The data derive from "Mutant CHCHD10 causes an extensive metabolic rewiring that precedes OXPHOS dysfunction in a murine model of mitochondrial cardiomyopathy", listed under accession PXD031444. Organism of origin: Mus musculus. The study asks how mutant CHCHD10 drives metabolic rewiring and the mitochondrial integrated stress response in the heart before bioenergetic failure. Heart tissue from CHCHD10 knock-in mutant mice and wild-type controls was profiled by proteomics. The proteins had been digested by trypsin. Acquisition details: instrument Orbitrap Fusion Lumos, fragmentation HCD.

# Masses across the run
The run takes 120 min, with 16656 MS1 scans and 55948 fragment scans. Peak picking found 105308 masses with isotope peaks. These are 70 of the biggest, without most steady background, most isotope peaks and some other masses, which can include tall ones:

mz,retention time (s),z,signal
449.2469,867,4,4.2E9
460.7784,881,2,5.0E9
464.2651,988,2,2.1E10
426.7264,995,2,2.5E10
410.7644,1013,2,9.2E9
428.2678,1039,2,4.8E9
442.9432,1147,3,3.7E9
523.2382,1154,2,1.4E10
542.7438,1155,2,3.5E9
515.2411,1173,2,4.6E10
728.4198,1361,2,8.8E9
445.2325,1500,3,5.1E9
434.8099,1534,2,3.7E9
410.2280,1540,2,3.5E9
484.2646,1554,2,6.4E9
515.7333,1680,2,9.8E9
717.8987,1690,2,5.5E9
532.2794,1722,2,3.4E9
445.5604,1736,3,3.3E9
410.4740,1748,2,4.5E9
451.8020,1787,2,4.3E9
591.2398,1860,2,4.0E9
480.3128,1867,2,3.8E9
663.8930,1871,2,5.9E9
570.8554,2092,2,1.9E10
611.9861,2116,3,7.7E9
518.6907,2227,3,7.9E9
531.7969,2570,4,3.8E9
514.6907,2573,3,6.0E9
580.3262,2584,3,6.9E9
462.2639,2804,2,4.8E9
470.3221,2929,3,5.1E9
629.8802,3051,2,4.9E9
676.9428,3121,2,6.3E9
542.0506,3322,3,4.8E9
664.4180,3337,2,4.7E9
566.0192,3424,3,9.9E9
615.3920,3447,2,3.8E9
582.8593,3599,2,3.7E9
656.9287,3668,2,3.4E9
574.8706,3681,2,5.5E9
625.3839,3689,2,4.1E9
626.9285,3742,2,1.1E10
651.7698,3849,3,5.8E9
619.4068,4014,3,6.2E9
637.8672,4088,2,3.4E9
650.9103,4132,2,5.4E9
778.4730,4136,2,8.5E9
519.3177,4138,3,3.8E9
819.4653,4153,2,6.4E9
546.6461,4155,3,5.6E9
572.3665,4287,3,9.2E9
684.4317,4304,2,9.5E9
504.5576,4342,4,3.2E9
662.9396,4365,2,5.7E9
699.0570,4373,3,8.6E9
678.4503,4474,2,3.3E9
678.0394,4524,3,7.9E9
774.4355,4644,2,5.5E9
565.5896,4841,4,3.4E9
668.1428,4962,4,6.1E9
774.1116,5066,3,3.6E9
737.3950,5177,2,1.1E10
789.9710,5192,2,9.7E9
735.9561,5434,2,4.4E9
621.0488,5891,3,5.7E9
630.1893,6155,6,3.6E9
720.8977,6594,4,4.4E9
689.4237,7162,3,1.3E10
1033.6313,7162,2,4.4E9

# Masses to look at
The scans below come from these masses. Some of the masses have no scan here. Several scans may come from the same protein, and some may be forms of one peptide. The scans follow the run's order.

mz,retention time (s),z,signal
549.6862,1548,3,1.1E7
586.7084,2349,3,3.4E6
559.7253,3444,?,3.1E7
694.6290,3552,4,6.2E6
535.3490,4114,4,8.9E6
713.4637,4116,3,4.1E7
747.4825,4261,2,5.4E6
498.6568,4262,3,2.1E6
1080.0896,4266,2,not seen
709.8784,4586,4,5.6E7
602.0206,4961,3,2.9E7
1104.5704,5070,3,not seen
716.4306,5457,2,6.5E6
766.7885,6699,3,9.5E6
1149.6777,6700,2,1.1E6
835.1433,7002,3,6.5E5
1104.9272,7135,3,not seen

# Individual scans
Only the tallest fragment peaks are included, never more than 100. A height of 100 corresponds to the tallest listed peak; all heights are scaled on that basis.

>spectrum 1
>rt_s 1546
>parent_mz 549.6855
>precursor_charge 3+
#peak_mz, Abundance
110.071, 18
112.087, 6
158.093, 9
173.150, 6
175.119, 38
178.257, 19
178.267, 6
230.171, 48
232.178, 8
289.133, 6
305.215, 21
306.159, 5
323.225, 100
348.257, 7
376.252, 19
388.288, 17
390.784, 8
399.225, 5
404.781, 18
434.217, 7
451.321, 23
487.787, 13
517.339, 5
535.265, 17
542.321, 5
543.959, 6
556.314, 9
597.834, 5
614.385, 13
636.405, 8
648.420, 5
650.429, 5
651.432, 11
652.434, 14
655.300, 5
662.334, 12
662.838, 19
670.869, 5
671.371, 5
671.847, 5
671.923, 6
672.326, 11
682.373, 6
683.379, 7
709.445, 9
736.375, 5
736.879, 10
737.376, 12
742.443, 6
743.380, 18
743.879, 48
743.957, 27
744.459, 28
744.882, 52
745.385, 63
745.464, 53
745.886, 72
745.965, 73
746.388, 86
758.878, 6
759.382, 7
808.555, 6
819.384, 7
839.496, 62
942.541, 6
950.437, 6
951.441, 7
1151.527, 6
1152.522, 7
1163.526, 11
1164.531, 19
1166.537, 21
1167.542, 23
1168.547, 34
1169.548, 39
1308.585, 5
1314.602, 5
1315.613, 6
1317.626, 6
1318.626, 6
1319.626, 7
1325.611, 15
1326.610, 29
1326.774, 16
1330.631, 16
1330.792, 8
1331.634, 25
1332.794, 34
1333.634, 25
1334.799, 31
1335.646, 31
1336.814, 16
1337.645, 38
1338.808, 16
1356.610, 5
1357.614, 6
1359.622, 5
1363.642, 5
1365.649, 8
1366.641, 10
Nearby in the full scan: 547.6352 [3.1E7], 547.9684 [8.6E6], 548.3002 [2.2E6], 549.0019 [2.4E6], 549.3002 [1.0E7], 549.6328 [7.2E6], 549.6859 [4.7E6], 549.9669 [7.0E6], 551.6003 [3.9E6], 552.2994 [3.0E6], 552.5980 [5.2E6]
What each peak is:
- 451.32: y1+
- 614.39: y2+
- 742.44: y4+
- 839.50: y5+
- 636.41: y6++
- 376.25: b1+
- 808.56: b2+
- 404.78: b2++
- 517.34: b5++
- 348.26: a1+
- 305.22: intact tag
Matches:
1. (tmtpro)-AK(tmtpro)PGAYK(tmtpro) (prob. 0.90)
Source protein: BOS complex subunit NOMO1 (Nomo1, Q6GQT9)

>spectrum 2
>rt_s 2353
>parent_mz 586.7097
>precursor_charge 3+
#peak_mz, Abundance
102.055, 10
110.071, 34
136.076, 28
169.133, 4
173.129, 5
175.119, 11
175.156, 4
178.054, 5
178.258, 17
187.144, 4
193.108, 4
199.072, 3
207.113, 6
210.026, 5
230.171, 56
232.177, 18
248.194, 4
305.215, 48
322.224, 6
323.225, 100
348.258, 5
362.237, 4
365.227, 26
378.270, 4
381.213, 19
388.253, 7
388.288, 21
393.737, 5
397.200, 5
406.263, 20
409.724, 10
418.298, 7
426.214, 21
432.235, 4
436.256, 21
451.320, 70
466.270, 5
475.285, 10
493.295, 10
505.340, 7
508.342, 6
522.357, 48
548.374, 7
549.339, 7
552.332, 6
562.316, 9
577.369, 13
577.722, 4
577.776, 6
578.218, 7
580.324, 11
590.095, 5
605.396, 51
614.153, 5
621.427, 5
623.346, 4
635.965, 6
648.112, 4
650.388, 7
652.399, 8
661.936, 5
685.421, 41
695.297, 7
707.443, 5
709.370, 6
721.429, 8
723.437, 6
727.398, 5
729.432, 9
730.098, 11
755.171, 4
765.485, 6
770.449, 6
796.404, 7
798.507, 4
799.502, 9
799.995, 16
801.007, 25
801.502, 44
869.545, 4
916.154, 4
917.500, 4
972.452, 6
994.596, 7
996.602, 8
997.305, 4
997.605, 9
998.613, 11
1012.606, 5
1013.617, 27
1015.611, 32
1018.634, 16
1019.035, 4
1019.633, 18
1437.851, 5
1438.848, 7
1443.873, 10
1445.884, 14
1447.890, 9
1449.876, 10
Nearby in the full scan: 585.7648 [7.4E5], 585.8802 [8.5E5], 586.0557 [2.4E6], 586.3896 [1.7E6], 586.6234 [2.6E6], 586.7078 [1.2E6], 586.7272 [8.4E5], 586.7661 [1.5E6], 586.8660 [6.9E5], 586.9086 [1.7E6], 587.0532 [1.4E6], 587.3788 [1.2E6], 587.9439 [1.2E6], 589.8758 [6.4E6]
What each peak is:
- 451.32: y1+
- 508.34: y2+
- 605.40: y3+
- 661.94: y7++
- 436.26: b1+
- 549.34: b2+
- 650.39: b3+
- 721.43: b4+
- 577.37: b5++
- 305.22: intact tag
Matches:
1. (tmtpro)-MITAK(tmtpro)PGK(tmtpro) (prob. 0.90)
Source protein: Interferon-inducible double-stranded RNA-dependent protein kinase activator A (Prkra, Q9WTX2)

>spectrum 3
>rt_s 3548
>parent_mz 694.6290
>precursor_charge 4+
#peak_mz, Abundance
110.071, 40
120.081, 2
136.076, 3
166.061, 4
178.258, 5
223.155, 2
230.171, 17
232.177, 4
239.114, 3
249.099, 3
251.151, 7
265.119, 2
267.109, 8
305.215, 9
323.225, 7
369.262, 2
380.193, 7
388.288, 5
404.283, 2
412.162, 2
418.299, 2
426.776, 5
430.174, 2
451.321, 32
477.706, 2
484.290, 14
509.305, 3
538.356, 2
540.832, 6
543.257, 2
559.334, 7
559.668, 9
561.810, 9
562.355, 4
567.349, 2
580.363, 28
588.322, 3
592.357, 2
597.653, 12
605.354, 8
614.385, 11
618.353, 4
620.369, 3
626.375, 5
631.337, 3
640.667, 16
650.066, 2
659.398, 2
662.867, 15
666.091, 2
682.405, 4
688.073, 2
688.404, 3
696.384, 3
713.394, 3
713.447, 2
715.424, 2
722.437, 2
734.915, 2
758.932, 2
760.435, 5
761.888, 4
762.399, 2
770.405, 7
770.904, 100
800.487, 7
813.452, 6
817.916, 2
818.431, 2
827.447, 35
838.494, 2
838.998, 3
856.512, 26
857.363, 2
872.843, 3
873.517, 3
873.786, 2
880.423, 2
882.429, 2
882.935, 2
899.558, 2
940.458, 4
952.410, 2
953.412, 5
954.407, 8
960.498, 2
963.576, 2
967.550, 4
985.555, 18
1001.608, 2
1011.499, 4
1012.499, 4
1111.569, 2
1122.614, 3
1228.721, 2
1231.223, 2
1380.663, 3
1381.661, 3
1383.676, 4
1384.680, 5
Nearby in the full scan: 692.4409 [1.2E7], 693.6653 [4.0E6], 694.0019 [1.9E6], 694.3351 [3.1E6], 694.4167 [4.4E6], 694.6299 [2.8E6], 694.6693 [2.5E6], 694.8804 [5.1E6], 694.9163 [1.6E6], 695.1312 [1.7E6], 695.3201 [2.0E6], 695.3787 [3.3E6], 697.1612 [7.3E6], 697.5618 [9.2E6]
What each peak is:
- 451.32: y1+
- 580.36: y2+
- 856.51: y4+
- 985.56: y5+
- 1122.61: y6+
- 561.81: y6++
- 618.35: y7++
- 369.26: b1++
- 426.78: b2++
- 484.29: b3++
- 540.83: b4++
- 605.35: b5++
- 662.87: b6++
- 713.39: b7++
- 770.90: b8++
- 827.45: b9++
- 597.65: b10+++
- 960.50: b11++
- 640.67: b11+++
- 562.36: y2-H2O+
- 838.49: y4-H2O+
- 967.55: y5-H2O+
- 223.16: internal-IH-CO
- 239.11: internal-HE-CO
- 249.10: internal-HE-H2O
- 251.15: internal-IH
- 267.11: internal-HE
- 380.19: internal-IHE
- 412.16: internal-HEY-H2O
- 430.17: internal-HEY
- 543.26: internal-IHEY
- 110.07: imm H
- 136.08: imm Y
- 305.22: intact tag
Matches:
1. (tmtpro)-K(tmtpro)DDLEDTDIHEYLEK(tmtpro) (prob. 0.99)
Source protein: GTPase IMAP family member 4 (Gimap4, Q99JY3)

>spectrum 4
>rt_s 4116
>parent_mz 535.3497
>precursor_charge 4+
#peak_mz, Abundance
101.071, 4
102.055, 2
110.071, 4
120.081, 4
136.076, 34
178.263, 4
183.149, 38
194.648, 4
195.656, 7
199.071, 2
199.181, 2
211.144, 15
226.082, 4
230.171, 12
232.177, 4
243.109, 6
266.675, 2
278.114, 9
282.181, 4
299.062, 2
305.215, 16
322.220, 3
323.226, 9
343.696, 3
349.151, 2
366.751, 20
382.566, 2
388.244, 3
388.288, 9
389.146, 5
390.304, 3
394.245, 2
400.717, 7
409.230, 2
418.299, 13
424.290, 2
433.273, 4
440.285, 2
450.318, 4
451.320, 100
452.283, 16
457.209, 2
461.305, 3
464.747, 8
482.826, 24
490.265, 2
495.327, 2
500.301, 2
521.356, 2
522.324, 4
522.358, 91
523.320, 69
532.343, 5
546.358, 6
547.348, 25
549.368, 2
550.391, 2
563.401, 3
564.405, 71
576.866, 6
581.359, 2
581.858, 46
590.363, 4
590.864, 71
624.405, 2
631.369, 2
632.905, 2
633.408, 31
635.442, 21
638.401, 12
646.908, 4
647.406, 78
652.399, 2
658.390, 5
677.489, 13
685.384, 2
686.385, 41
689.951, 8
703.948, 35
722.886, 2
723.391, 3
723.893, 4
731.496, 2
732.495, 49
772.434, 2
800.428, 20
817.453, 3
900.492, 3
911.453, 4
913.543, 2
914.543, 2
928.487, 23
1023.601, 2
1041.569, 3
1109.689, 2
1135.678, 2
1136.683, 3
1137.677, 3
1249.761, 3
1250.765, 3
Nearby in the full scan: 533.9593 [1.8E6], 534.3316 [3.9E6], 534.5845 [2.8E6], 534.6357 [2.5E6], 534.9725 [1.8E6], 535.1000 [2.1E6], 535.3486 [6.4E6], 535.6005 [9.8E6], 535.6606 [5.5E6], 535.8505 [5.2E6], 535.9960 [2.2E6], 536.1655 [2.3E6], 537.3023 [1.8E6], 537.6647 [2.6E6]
What each peak is:
- 451.32: y1+
- 522.36: y2+
- 635.44: y3+
- 732.50: y4+
- 366.75: y4++
- 418.30: b1+
- 532.34: b2+
- 482.83: b3++
- 547.35: b4++
- 590.86: b5++
- 647.41: b6++
- 703.95: b7++
- 581.86: b5-H2O++
- 638.40: b6-H2O++
- 390.30: a1+
- 183.15: internal-LP-CO
- 211.14: internal-LP
- 282.18: internal-PIA
- 102.06: imm E
- 305.22: intact tag
Matches:
1. (tmtpro)-INK(tmtpro)ESLLPIAK(tmtpro) (prob. 0.99)
Source protein: UTP--glucose-1-phosphate uridylyltransferase (Ugp2, Q91ZJ5)

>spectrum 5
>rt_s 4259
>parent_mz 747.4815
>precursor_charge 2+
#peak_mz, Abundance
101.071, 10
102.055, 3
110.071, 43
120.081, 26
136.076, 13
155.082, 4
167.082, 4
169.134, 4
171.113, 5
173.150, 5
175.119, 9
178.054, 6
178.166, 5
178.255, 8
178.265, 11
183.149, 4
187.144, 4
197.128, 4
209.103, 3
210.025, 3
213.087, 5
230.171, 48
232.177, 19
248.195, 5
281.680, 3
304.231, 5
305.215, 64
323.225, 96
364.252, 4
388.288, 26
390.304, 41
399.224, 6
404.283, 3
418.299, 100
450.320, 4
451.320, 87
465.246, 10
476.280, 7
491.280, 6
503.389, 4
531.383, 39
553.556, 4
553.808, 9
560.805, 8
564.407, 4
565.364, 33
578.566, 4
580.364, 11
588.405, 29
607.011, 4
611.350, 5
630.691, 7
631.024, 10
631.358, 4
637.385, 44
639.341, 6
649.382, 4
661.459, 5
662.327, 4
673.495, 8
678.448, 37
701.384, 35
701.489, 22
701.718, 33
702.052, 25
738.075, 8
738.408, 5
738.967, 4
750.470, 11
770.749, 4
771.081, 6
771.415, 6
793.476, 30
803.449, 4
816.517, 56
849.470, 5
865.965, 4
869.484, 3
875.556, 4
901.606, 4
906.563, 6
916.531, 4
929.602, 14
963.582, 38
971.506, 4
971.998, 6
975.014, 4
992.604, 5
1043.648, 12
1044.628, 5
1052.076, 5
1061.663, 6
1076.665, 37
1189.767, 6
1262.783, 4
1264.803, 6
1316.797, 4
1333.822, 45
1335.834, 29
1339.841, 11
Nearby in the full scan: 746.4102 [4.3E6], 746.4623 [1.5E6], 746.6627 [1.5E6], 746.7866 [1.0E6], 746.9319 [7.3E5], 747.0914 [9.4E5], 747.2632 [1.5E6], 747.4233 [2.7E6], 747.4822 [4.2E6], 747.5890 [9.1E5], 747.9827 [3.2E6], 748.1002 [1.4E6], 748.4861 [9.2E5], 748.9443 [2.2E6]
What each peak is:
- 451.32: y1+
- 565.36: y2+
- 678.45: y3+
- 793.48: y4+
- 906.56: y5+
- 963.58: y6+
- 1076.67: y7+
- 418.30: b1+
- 531.38: b2+
- 588.41: b3+
- 701.49: b4+
- 816.52: b5+
- 929.60: b6+
- 1043.65: b7+
- 390.30: a1+
- 503.39: a2+
- 673.50: a4+
- 901.61: a6+
- 738.97: prec-NH3++
- 399.22: internal-IGID
- 305.22: intact tag
Matches:
1. (tmtpro)-IIGIDINK(tmtpro) (prob. 0.99)
Source protein: Alcohol dehydrogenase class-3 (Adh5, P28474) (or a close relative)

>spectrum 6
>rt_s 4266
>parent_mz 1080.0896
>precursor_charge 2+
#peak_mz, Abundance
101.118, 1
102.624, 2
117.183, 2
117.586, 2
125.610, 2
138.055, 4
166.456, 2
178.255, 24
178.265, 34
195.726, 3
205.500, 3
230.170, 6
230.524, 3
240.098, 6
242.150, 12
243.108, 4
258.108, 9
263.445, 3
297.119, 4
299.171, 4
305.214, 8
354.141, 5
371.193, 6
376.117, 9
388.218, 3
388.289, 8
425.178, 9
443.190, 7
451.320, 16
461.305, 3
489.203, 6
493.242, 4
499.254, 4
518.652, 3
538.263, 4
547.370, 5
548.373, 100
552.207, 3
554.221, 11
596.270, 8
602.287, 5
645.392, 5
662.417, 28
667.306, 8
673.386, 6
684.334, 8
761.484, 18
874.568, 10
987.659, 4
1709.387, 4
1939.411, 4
What each peak is:
- 451.32: y1+
- 548.37: y2+
- 662.42: y3+
- 761.48: y4+
- 874.57: y5+
- 987.66: y6+
- 242.15: b2+
- 371.19: b3+
- 499.25: b4+
- 684.33: b6+
- 645.39: y3-NH3+
- 596.27: b5-NH3+
- 667.31: b6-NH3+
- 240.10: internal-QE-H2O
- 243.11: internal-QN
- 258.11: internal-QE
- 299.17: internal-NAI
- 376.12: internal-DME
- 443.19: internal-EQNA
- 489.20: internal-IDME
- 305.21: intact tag
Matches:
1. LQEQNAIDMEIIVNPK(tmtpro) (prob. 0.99)
Source protein: UTP--glucose-1-phosphate uridylyltransferase (Ugp2, Q91ZJ5)

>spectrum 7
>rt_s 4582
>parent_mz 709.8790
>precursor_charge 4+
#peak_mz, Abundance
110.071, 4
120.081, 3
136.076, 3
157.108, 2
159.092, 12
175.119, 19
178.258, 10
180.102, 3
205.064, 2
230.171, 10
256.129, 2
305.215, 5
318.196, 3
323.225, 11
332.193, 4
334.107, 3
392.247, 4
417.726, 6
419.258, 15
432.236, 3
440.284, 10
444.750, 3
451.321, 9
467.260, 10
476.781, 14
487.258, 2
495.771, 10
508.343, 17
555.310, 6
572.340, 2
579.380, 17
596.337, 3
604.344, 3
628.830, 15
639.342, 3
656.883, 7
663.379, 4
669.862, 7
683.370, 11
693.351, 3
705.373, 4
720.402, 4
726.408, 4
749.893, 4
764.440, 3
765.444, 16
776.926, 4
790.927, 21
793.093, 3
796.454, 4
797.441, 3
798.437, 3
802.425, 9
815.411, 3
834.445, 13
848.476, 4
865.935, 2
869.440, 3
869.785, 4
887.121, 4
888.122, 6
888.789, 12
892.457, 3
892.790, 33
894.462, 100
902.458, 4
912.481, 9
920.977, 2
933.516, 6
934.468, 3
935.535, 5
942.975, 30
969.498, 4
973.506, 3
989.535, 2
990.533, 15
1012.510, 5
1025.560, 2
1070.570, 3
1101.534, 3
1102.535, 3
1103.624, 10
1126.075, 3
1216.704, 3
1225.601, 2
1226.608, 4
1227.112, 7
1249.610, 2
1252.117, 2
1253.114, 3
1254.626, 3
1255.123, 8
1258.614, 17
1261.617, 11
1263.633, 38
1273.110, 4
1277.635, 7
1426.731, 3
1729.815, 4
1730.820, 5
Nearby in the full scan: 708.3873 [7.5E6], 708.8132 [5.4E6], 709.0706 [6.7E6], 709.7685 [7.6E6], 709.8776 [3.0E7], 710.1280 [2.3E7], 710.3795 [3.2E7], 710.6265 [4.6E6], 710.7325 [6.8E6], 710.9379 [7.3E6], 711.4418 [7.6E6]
What each peak is:
- 451.32: y1+
- 419.26: y5++
- 392.25: b1+
- 663.38: b3+
- 332.19: b3++
- 990.53: b6+
- 495.77: b6++
- 1103.62: b7+
- 1263.63: b8+
- 1101.53: b16++
- 973.51: b6-NH3+
- 487.26: b6-NH3++
- 834.45: b12-H2O++
- 705.37: prec-H2O++++
- 110.07: imm H
- 159.09: imm W
- 305.22: intact tag
Matches:
1. (tmtpro)-SRDETPLC(cam)TIAHWQDSLAK(tmtpro) (prob. 0.90)
Source protein: AT-rich interactive domain-containing protein 1B (Arid1b, E9Q4N7)
Probable co-eluting peptide: (tmtpro)-NPFGNVGLLM(ox)GEAGK(tmtpro) [z=3] - y2+ 508.34, y3+ 579.38, b4+ 720.40, y5+ 765.44, y6+ 912.48, b6+ 933.52, b9+ 1216.70

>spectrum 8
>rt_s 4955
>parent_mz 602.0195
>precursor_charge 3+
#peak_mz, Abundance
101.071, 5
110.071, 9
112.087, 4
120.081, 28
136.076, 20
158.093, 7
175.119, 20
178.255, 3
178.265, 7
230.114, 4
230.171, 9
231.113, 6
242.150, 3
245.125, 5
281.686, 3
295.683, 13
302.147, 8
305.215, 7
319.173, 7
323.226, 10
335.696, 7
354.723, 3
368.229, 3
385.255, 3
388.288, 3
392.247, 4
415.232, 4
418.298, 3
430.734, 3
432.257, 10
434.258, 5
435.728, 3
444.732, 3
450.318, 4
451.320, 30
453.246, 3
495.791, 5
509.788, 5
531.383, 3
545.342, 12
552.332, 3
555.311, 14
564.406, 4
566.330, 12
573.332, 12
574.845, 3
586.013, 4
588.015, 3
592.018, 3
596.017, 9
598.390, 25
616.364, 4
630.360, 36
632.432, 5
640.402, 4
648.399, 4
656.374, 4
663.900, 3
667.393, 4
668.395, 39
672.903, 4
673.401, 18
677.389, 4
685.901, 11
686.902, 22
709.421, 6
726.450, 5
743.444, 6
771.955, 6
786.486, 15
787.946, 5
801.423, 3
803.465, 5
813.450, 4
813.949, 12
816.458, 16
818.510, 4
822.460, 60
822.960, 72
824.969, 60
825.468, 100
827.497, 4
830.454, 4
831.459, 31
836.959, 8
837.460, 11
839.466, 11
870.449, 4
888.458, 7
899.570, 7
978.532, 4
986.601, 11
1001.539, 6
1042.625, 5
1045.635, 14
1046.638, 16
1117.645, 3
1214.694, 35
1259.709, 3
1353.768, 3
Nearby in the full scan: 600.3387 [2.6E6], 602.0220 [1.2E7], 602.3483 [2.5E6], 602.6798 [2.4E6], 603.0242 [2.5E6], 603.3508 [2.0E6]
What each peak is:
- 175.12: y1+
- 319.17: y3+
- 432.26: y4+
- 545.34: y5+
- 673.40: y6+
- 786.49: y7+
- 899.57: y8+
- 986.60: y9+
- 1117.65: y10+
- 1214.69: y11+
- 685.90: y12++
- 434.26: b1+
- 295.68: b2++
- 453.25: b5++
- 509.79: b6++
- 566.33: b7++
- 1259.71: b8+
- 630.36: b8++
- 686.90: b9++
- 743.44: b10++
- 771.96: b11++
- 158.09: y1-NH3+
- 245.13: y2-NH3+
- 302.15: y3-NH3+
- 415.23: y4-NH3+
- 656.37: y6-NH3+
- 1353.77: y12-NH3+
- 677.39: y12-NH3++
- 573.33: b2-NH3+
- 335.70: b3-NH3++
- 801.42: b4-NH3+
- 888.46: b5-NH3+
- 444.73: b5-NH3++
- 1001.54: b6-NH3+
- 596.02: prec-H2O+++
- 101.07: imm Q
- 112.09: imm R-NH3
- 305.22: intact tag
Matches:
1. (tmtpro)-ERPMSLLQLLGSR (prob. 0.99)
Source protein: Solute carrier family 2, facilitated glucose transporter member 4 (Slc2a4, P14142)

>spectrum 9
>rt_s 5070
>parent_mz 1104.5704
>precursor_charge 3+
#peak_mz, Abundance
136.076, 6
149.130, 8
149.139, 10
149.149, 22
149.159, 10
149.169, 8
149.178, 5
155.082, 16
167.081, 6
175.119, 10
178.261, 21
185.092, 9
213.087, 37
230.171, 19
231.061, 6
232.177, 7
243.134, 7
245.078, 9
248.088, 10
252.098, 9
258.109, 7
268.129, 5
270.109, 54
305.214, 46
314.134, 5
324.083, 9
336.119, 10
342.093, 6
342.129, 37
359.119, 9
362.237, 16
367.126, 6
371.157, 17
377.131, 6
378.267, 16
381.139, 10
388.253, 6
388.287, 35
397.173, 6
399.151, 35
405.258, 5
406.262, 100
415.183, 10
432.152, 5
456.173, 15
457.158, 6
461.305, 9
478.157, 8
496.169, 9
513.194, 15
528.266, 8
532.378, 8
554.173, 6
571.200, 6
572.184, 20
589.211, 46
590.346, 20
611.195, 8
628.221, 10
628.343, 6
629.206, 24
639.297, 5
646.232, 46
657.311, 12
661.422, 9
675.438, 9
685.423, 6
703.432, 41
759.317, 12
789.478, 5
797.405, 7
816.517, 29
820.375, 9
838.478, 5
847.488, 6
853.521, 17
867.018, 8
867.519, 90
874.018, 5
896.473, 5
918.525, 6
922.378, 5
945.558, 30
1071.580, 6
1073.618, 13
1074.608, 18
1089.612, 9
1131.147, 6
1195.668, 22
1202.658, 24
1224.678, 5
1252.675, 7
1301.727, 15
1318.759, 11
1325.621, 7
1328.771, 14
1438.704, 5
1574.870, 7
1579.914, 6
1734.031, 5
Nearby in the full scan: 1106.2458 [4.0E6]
What each peak is:
- 248.09: y2+
- 377.13: y3+
- 589.21: y5+
- 646.23: y6+
- 759.32: y7+
- 922.38: y8+
- 406.26: b1+
- 590.35: b3+
- 703.43: b4+
- 816.52: b5+
- 945.56: b6+
- 1073.62: b7+
- 1202.66: b8+
- 1301.73: b9+
- 1734.03: b10+
- 867.52: b10++
- 1074.61: b14++
- 1131.15: b15++
- 1195.67: b16++
- 231.06: y2-NH3+
- 359.12: y3-H2O+
- 571.20: y5-H2O+
- 572.18: y5-NH3+
- 628.22: y6-H2O+
- 629.21: y6-NH3+
- 685.42: b4-H2O+
- 378.27: a1+
- 675.44: a4+
- 155.08: internal-GP
- 167.08: internal-PS-H2O
- 185.09: internal-PS
- 213.09: internal-PD
- 243.13: internal-LE
- 245.08: internal-DE
- 258.11: internal-EQ
- 270.11: internal-GPD
- 342.13: internal-PDE
- 399.15: internal-GPDE
- 415.18: internal-PSTE
- 456.17: internal-PDEN
- 528.27: internal-PSTEL
- 532.38: internal-VK(tmtpro)
- 657.31: internal-PSTELE
- 661.42: internal-EVK(tmtpro)
- 789.48: internal-QEVK(tmtpro)
- 136.08: imm Y
- 305.21: intact tag
Matches:
1. (tmtpro)-TPSLLEQEVK(tmtpro)PSTELEYLGPDEND (prob. 0.99)
Source protein: Solute carrier family 2, facilitated glucose transporter member 4 (Slc2a4, P14142)

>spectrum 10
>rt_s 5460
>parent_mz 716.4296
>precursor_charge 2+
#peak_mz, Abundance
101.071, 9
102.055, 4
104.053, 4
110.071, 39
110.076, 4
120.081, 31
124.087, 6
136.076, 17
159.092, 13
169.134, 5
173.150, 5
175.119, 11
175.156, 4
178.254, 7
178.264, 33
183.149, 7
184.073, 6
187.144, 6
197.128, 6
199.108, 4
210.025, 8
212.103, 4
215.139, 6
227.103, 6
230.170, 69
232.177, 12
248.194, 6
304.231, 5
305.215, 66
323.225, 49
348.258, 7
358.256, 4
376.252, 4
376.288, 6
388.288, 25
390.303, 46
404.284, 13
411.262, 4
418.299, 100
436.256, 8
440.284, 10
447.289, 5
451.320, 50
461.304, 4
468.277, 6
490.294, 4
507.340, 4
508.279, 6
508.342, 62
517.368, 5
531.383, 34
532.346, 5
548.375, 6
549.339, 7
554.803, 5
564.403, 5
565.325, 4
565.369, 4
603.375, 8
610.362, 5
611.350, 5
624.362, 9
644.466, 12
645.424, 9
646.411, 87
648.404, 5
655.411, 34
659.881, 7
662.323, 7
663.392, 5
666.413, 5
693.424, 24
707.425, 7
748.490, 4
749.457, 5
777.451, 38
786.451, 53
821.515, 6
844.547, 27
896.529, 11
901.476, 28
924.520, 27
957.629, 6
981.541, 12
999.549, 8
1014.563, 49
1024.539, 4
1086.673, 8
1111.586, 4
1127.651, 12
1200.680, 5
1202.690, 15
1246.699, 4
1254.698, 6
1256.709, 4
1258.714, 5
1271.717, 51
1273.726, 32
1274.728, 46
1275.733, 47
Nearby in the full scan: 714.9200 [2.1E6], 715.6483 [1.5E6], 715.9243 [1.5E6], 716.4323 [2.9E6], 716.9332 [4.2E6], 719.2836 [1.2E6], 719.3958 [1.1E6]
What each peak is:
- 451.32: y1+
- 508.34: y2+
- 655.41: y3+
- 786.45: y4+
- 901.48: y5+
- 1014.56: y6+
- 418.30: b1+
- 531.38: b2+
- 646.41: b3+
- 777.45: b4+
- 924.52: b5+
- 981.54: b6+
- 390.30: a1+
- 749.46: a4+
- 896.53: a5+
- 707.43: prec-H2O++
- 104.05: imm M
- 120.08: imm F
- 305.22: intact tag
Matches:
1. (tmtpro)-ILDMFGK(tmtpro) (prob. 0.98)
Source protein: GTPase IMAP family member 4 (Gimap4, Q99JY3)

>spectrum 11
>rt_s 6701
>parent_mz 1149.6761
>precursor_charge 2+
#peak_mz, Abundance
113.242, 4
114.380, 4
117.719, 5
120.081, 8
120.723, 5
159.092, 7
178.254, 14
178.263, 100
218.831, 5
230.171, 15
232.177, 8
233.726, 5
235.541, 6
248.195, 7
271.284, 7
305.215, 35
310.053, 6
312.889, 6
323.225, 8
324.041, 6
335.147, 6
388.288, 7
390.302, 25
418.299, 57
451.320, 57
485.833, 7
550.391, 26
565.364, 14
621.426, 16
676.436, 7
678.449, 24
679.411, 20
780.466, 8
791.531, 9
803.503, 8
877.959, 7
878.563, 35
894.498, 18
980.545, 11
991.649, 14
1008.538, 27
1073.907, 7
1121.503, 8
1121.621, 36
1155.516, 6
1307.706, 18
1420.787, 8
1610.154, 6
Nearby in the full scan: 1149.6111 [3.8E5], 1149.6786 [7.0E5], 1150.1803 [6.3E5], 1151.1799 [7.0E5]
What each peak is:
- 451.32: y1+
- 550.39: y2+
- 621.43: y3+
- 678.45: y4+
- 791.53: y5+
- 878.56: y6+
- 991.65: y7+
- 418.30: b1+
- 565.36: b2+
- 679.41: b3+
- 780.47: b4+
- 894.50: b5+
- 1008.54: b6+
- 1121.62: b7+
- 1307.71: b8+
- 1420.79: b9+
- 390.30: a1+
- 980.55: a6+
- 120.08: imm F
- 159.09: imm W
- 305.22: intact tag
Matches:
1. (tmtpro)-IFNTNNLWISLGAVK(tmtpro) (prob. 0.99)
Source protein: UTP--glucose-1-phosphate uridylyltransferase (Ugp2, Q91ZJ5)

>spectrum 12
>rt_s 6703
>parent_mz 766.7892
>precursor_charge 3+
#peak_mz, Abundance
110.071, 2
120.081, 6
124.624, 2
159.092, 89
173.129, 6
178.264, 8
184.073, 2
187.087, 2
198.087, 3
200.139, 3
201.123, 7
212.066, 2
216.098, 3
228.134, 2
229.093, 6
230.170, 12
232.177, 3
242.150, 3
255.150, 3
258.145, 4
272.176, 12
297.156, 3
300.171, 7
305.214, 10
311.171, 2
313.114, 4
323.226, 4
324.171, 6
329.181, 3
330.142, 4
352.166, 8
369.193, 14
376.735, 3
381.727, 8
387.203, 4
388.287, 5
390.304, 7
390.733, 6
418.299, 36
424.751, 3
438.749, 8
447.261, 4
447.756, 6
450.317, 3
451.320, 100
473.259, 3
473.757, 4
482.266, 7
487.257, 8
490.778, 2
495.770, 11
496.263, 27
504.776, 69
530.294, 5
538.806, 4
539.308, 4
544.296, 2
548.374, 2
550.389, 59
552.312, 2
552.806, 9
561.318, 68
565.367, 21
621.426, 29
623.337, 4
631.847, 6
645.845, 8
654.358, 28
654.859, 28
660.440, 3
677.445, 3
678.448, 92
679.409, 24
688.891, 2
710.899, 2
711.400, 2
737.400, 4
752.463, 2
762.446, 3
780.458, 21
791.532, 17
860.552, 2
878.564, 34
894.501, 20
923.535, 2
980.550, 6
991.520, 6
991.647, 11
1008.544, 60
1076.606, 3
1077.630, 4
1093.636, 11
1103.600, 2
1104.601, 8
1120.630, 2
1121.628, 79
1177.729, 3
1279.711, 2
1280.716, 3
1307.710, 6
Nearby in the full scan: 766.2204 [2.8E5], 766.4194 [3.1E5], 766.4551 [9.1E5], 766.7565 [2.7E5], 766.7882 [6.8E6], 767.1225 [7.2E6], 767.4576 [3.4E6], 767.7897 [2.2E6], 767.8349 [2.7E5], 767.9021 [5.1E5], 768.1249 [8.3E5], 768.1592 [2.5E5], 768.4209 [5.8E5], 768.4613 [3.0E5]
The same neutral mass as scan 11, in a different charge state and at about the same time. Shared peaks include scan 11's b8+, y1+, y2+, y3+, y4+, y5+, y6+ and y7+.
What each peak is:
- 451.32: y1+
- 550.39: y2+
- 621.43: y3+
- 678.45: y4+
- 791.53: y5+
- 878.56: y6+
- 991.65: y7+
- 1177.73: y8+
- 418.30: b1+
- 565.37: b2+
- 679.41: b3+
- 780.46: b4+
- 894.50: b5+
- 1008.54: b6+
- 1121.63: b7+
- 1307.71: b8+
- 660.44: y4-H2O+
- 860.55: y6-H2O+
- 762.45: b4-H2O+
- 991.52: b6-NH3+
- 1104.60: b7-NH3+
- 390.30: a1+
- 752.46: a4+
- 980.55: a6+
- 1093.64: a7+
- 1279.71: a8+
- 173.13: internal-IS-CO
- 198.09: internal-NT-H2O
- 200.14: internal-NL-CO
- 201.12: internal-IS
- 216.10: internal-NT
- 228.13: internal-NL
- 229.09: internal-NN
- 242.15: internal-LGA
- 258.15: internal-SLG
- 272.18: internal-LW-CO
- 300.17: internal-LW
- 329.18: internal-SLGA
- 330.14: internal-NTN
- 369.19: internal-WIS-H2O
- 387.20: internal-WIS
- 120.08: imm F
- 159.09: imm W
- 305.21: intact tag
- 1280.72: a8+ M+1
Matches:
1. (tmtpro)-IFNTNNLWISLGAVK(tmtpro) (prob. 0.99)
Source protein: UTP--glucose-1-phosphate uridylyltransferase (Ugp2, Q91ZJ5)

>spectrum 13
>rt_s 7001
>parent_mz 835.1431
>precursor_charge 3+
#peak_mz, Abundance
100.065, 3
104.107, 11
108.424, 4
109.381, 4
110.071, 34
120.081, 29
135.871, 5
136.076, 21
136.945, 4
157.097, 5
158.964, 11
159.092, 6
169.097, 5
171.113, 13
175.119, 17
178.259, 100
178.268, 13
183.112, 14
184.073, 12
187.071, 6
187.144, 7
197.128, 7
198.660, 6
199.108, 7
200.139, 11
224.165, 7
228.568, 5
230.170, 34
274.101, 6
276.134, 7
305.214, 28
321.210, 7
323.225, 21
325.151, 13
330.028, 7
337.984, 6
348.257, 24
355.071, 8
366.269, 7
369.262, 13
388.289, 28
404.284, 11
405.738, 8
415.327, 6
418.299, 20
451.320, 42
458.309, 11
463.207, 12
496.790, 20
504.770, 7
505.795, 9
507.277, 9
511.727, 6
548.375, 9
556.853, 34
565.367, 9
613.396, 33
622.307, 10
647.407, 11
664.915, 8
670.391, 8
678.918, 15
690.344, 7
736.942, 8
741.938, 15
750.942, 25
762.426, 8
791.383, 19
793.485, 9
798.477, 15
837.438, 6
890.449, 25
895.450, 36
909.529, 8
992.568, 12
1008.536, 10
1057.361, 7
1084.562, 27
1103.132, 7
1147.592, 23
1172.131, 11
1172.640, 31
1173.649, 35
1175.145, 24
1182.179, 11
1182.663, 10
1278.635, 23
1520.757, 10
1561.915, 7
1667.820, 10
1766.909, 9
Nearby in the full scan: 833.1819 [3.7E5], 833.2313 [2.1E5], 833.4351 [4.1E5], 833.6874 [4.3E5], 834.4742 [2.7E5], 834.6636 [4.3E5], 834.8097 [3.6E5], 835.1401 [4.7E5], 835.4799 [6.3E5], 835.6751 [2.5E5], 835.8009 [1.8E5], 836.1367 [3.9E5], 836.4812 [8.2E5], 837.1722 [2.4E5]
What each peak is:
- 175.12: y1+
- 463.21: y4+
- 690.34: y6+
- 791.38: y7+
- 890.45: y8+
- 1147.59: y11+
- 1278.64: y12+
- 1520.76: y14+
- 1667.82: y15+
- 1766.91: y16+
- 369.26: b1++
- 556.85: b4++
- 613.40: b5++
- 678.92: b6++
- 750.94: b8++
- 670.39: b6-NH3++
- 741.94: b8-H2O++
- 798.48: b9-H2O++
- 120.08: imm F
- 305.21: intact tag
Matches:
1. (tmtpro)-K(tmtpro)VFELMGSIVTQVAC(cam)GR (prob. 0.99)
Source protein: Probable E3 ubiquitin-protein ligase HERC4 (Herc4, Q6PAV2)

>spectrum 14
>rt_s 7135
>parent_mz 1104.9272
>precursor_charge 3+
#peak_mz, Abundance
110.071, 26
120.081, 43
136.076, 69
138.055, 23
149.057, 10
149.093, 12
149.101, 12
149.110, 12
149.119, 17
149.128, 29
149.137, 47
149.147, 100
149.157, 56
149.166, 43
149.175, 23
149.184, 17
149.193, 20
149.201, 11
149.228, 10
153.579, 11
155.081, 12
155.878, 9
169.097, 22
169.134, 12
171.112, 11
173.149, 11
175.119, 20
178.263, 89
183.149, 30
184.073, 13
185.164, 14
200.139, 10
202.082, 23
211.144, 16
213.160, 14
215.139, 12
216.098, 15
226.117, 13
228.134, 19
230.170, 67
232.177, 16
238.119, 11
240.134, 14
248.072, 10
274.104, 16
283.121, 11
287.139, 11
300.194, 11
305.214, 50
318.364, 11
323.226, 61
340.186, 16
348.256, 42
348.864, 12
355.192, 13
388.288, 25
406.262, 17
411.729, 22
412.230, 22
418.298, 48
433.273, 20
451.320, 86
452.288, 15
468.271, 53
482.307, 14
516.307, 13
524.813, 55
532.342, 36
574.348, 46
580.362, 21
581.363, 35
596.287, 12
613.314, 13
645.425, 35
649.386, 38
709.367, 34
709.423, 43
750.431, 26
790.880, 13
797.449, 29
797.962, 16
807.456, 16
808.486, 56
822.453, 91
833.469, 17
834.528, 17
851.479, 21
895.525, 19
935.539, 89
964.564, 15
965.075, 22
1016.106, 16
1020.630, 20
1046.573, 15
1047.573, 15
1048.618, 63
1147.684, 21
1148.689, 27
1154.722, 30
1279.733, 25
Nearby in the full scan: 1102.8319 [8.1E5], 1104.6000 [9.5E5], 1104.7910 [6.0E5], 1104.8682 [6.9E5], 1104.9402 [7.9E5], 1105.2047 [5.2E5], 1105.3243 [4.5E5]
What each peak is:
- 451.32: y1+
- 580.36: y2+
- 406.26: b1+
- 709.37: b4+
- 822.45: b5+
- 935.54: b6+
- 1048.62: b7+
- 1147.68: b8+
- 649.39: y3-H2O+
- 750.43: y4-CH4SO+
- 851.48: y5-CH4SO+
- 964.56: y6-CH4SO+
- 1020.63: a7+
- 136.08: imm Y
- 305.21: intact tag
- 1148.69: b8+ M+1
Matches:
1. (tmtpro)-TTSDLLLVMSNLYSLNAGSLTM(ox)SEK(tmtpro) (prob. 0.70)
2. (tmtpro)-TTSDLLLVM(ox)SNLYSLNAGSLTMSEK(tmtpro) (prob. 0.20)
Source protein: UTP--glucose-1-phosphate uridylyltransferase (Ugp2, Q91ZJ5)

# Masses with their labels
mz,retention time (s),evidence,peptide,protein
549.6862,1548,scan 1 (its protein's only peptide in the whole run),(tmtpro)-AK(tmtpro)PGAYK(tmtpro),Nomo1 (rests on one peptide)
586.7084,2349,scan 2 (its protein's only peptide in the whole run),(tmtpro)-MITAK(tmtpro)PGK(tmtpro),Prkra (rests on one peptide)
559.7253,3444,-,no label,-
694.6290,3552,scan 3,(tmtpro)-K(tmtpro)DDLEDTDIHEYLEK(tmtpro),Gimap4
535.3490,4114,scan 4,(tmtpro)-INK(tmtpro)ESLLPIAK(tmtpro),Ugp2
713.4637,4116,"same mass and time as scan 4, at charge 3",(tmtpro)-INK(tmtpro)ESLLPIAK(tmtpro),Ugp2
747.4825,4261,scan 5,(tmtpro)-IIGIDINK(tmtpro),Adh5 (or a close relative)
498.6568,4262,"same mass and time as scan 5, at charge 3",(tmtpro)-IIGIDINK(tmtpro),Adh5 (or a close relative)
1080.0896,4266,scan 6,LQEQNAIDMEIIVNPK(tmtpro),Ugp2
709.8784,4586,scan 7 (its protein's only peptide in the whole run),(tmtpro)-SRDETPLC(cam)TIAHWQDSLAK(tmtpro),Arid1b (rests on one peptide)
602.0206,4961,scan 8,(tmtpro)-ERPMSLLQLLGSR,Slc2a4
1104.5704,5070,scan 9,(tmtpro)-TPSLLEQEVK(tmtpro)PSTELEYLGPDEND,Slc2a4
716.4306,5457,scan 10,(tmtpro)-ILDMFGK(tmtpro),Gimap4
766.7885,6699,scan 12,(tmtpro)-IFNTNNLWISLGAVK(tmtpro),Ugp2
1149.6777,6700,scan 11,(tmtpro)-IFNTNNLWISLGAVK(tmtpro),Ugp2
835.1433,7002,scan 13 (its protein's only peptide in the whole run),(tmtpro)-K(tmtpro)VFELMGSIVTQVAC(cam)GR,Herc4 (rests on one peptide)
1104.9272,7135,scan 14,(tmtpro)-TTSDLLLVMSNLYSLNAGSLTM(ox)SEK(tmtpro) (site uncertain),Ugp2

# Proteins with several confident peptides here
- Scans 3 and 10: 2 peptides of GTPase IMAP family member 4 (Gimap4, Q99JY3). These scans cover residues 137-143 and 156-170 of its 328 residues.
- Scans 4, 6, 11, 12 and 14: 4 peptides of UTP--glucose-1-phosphate uridylyltransferase (Ugp2, Q91ZJ5). These scans cover residues 196-206, 326-340, 342-357 and 397-421 of its 508 residues.
- Scans 8 and 9: 2 peptides of Solute carrier family 2, facilitated glucose transporter member 4 (Slc2a4, P14142). These scans cover residues 270-282 and 486-509 of its 509 residues.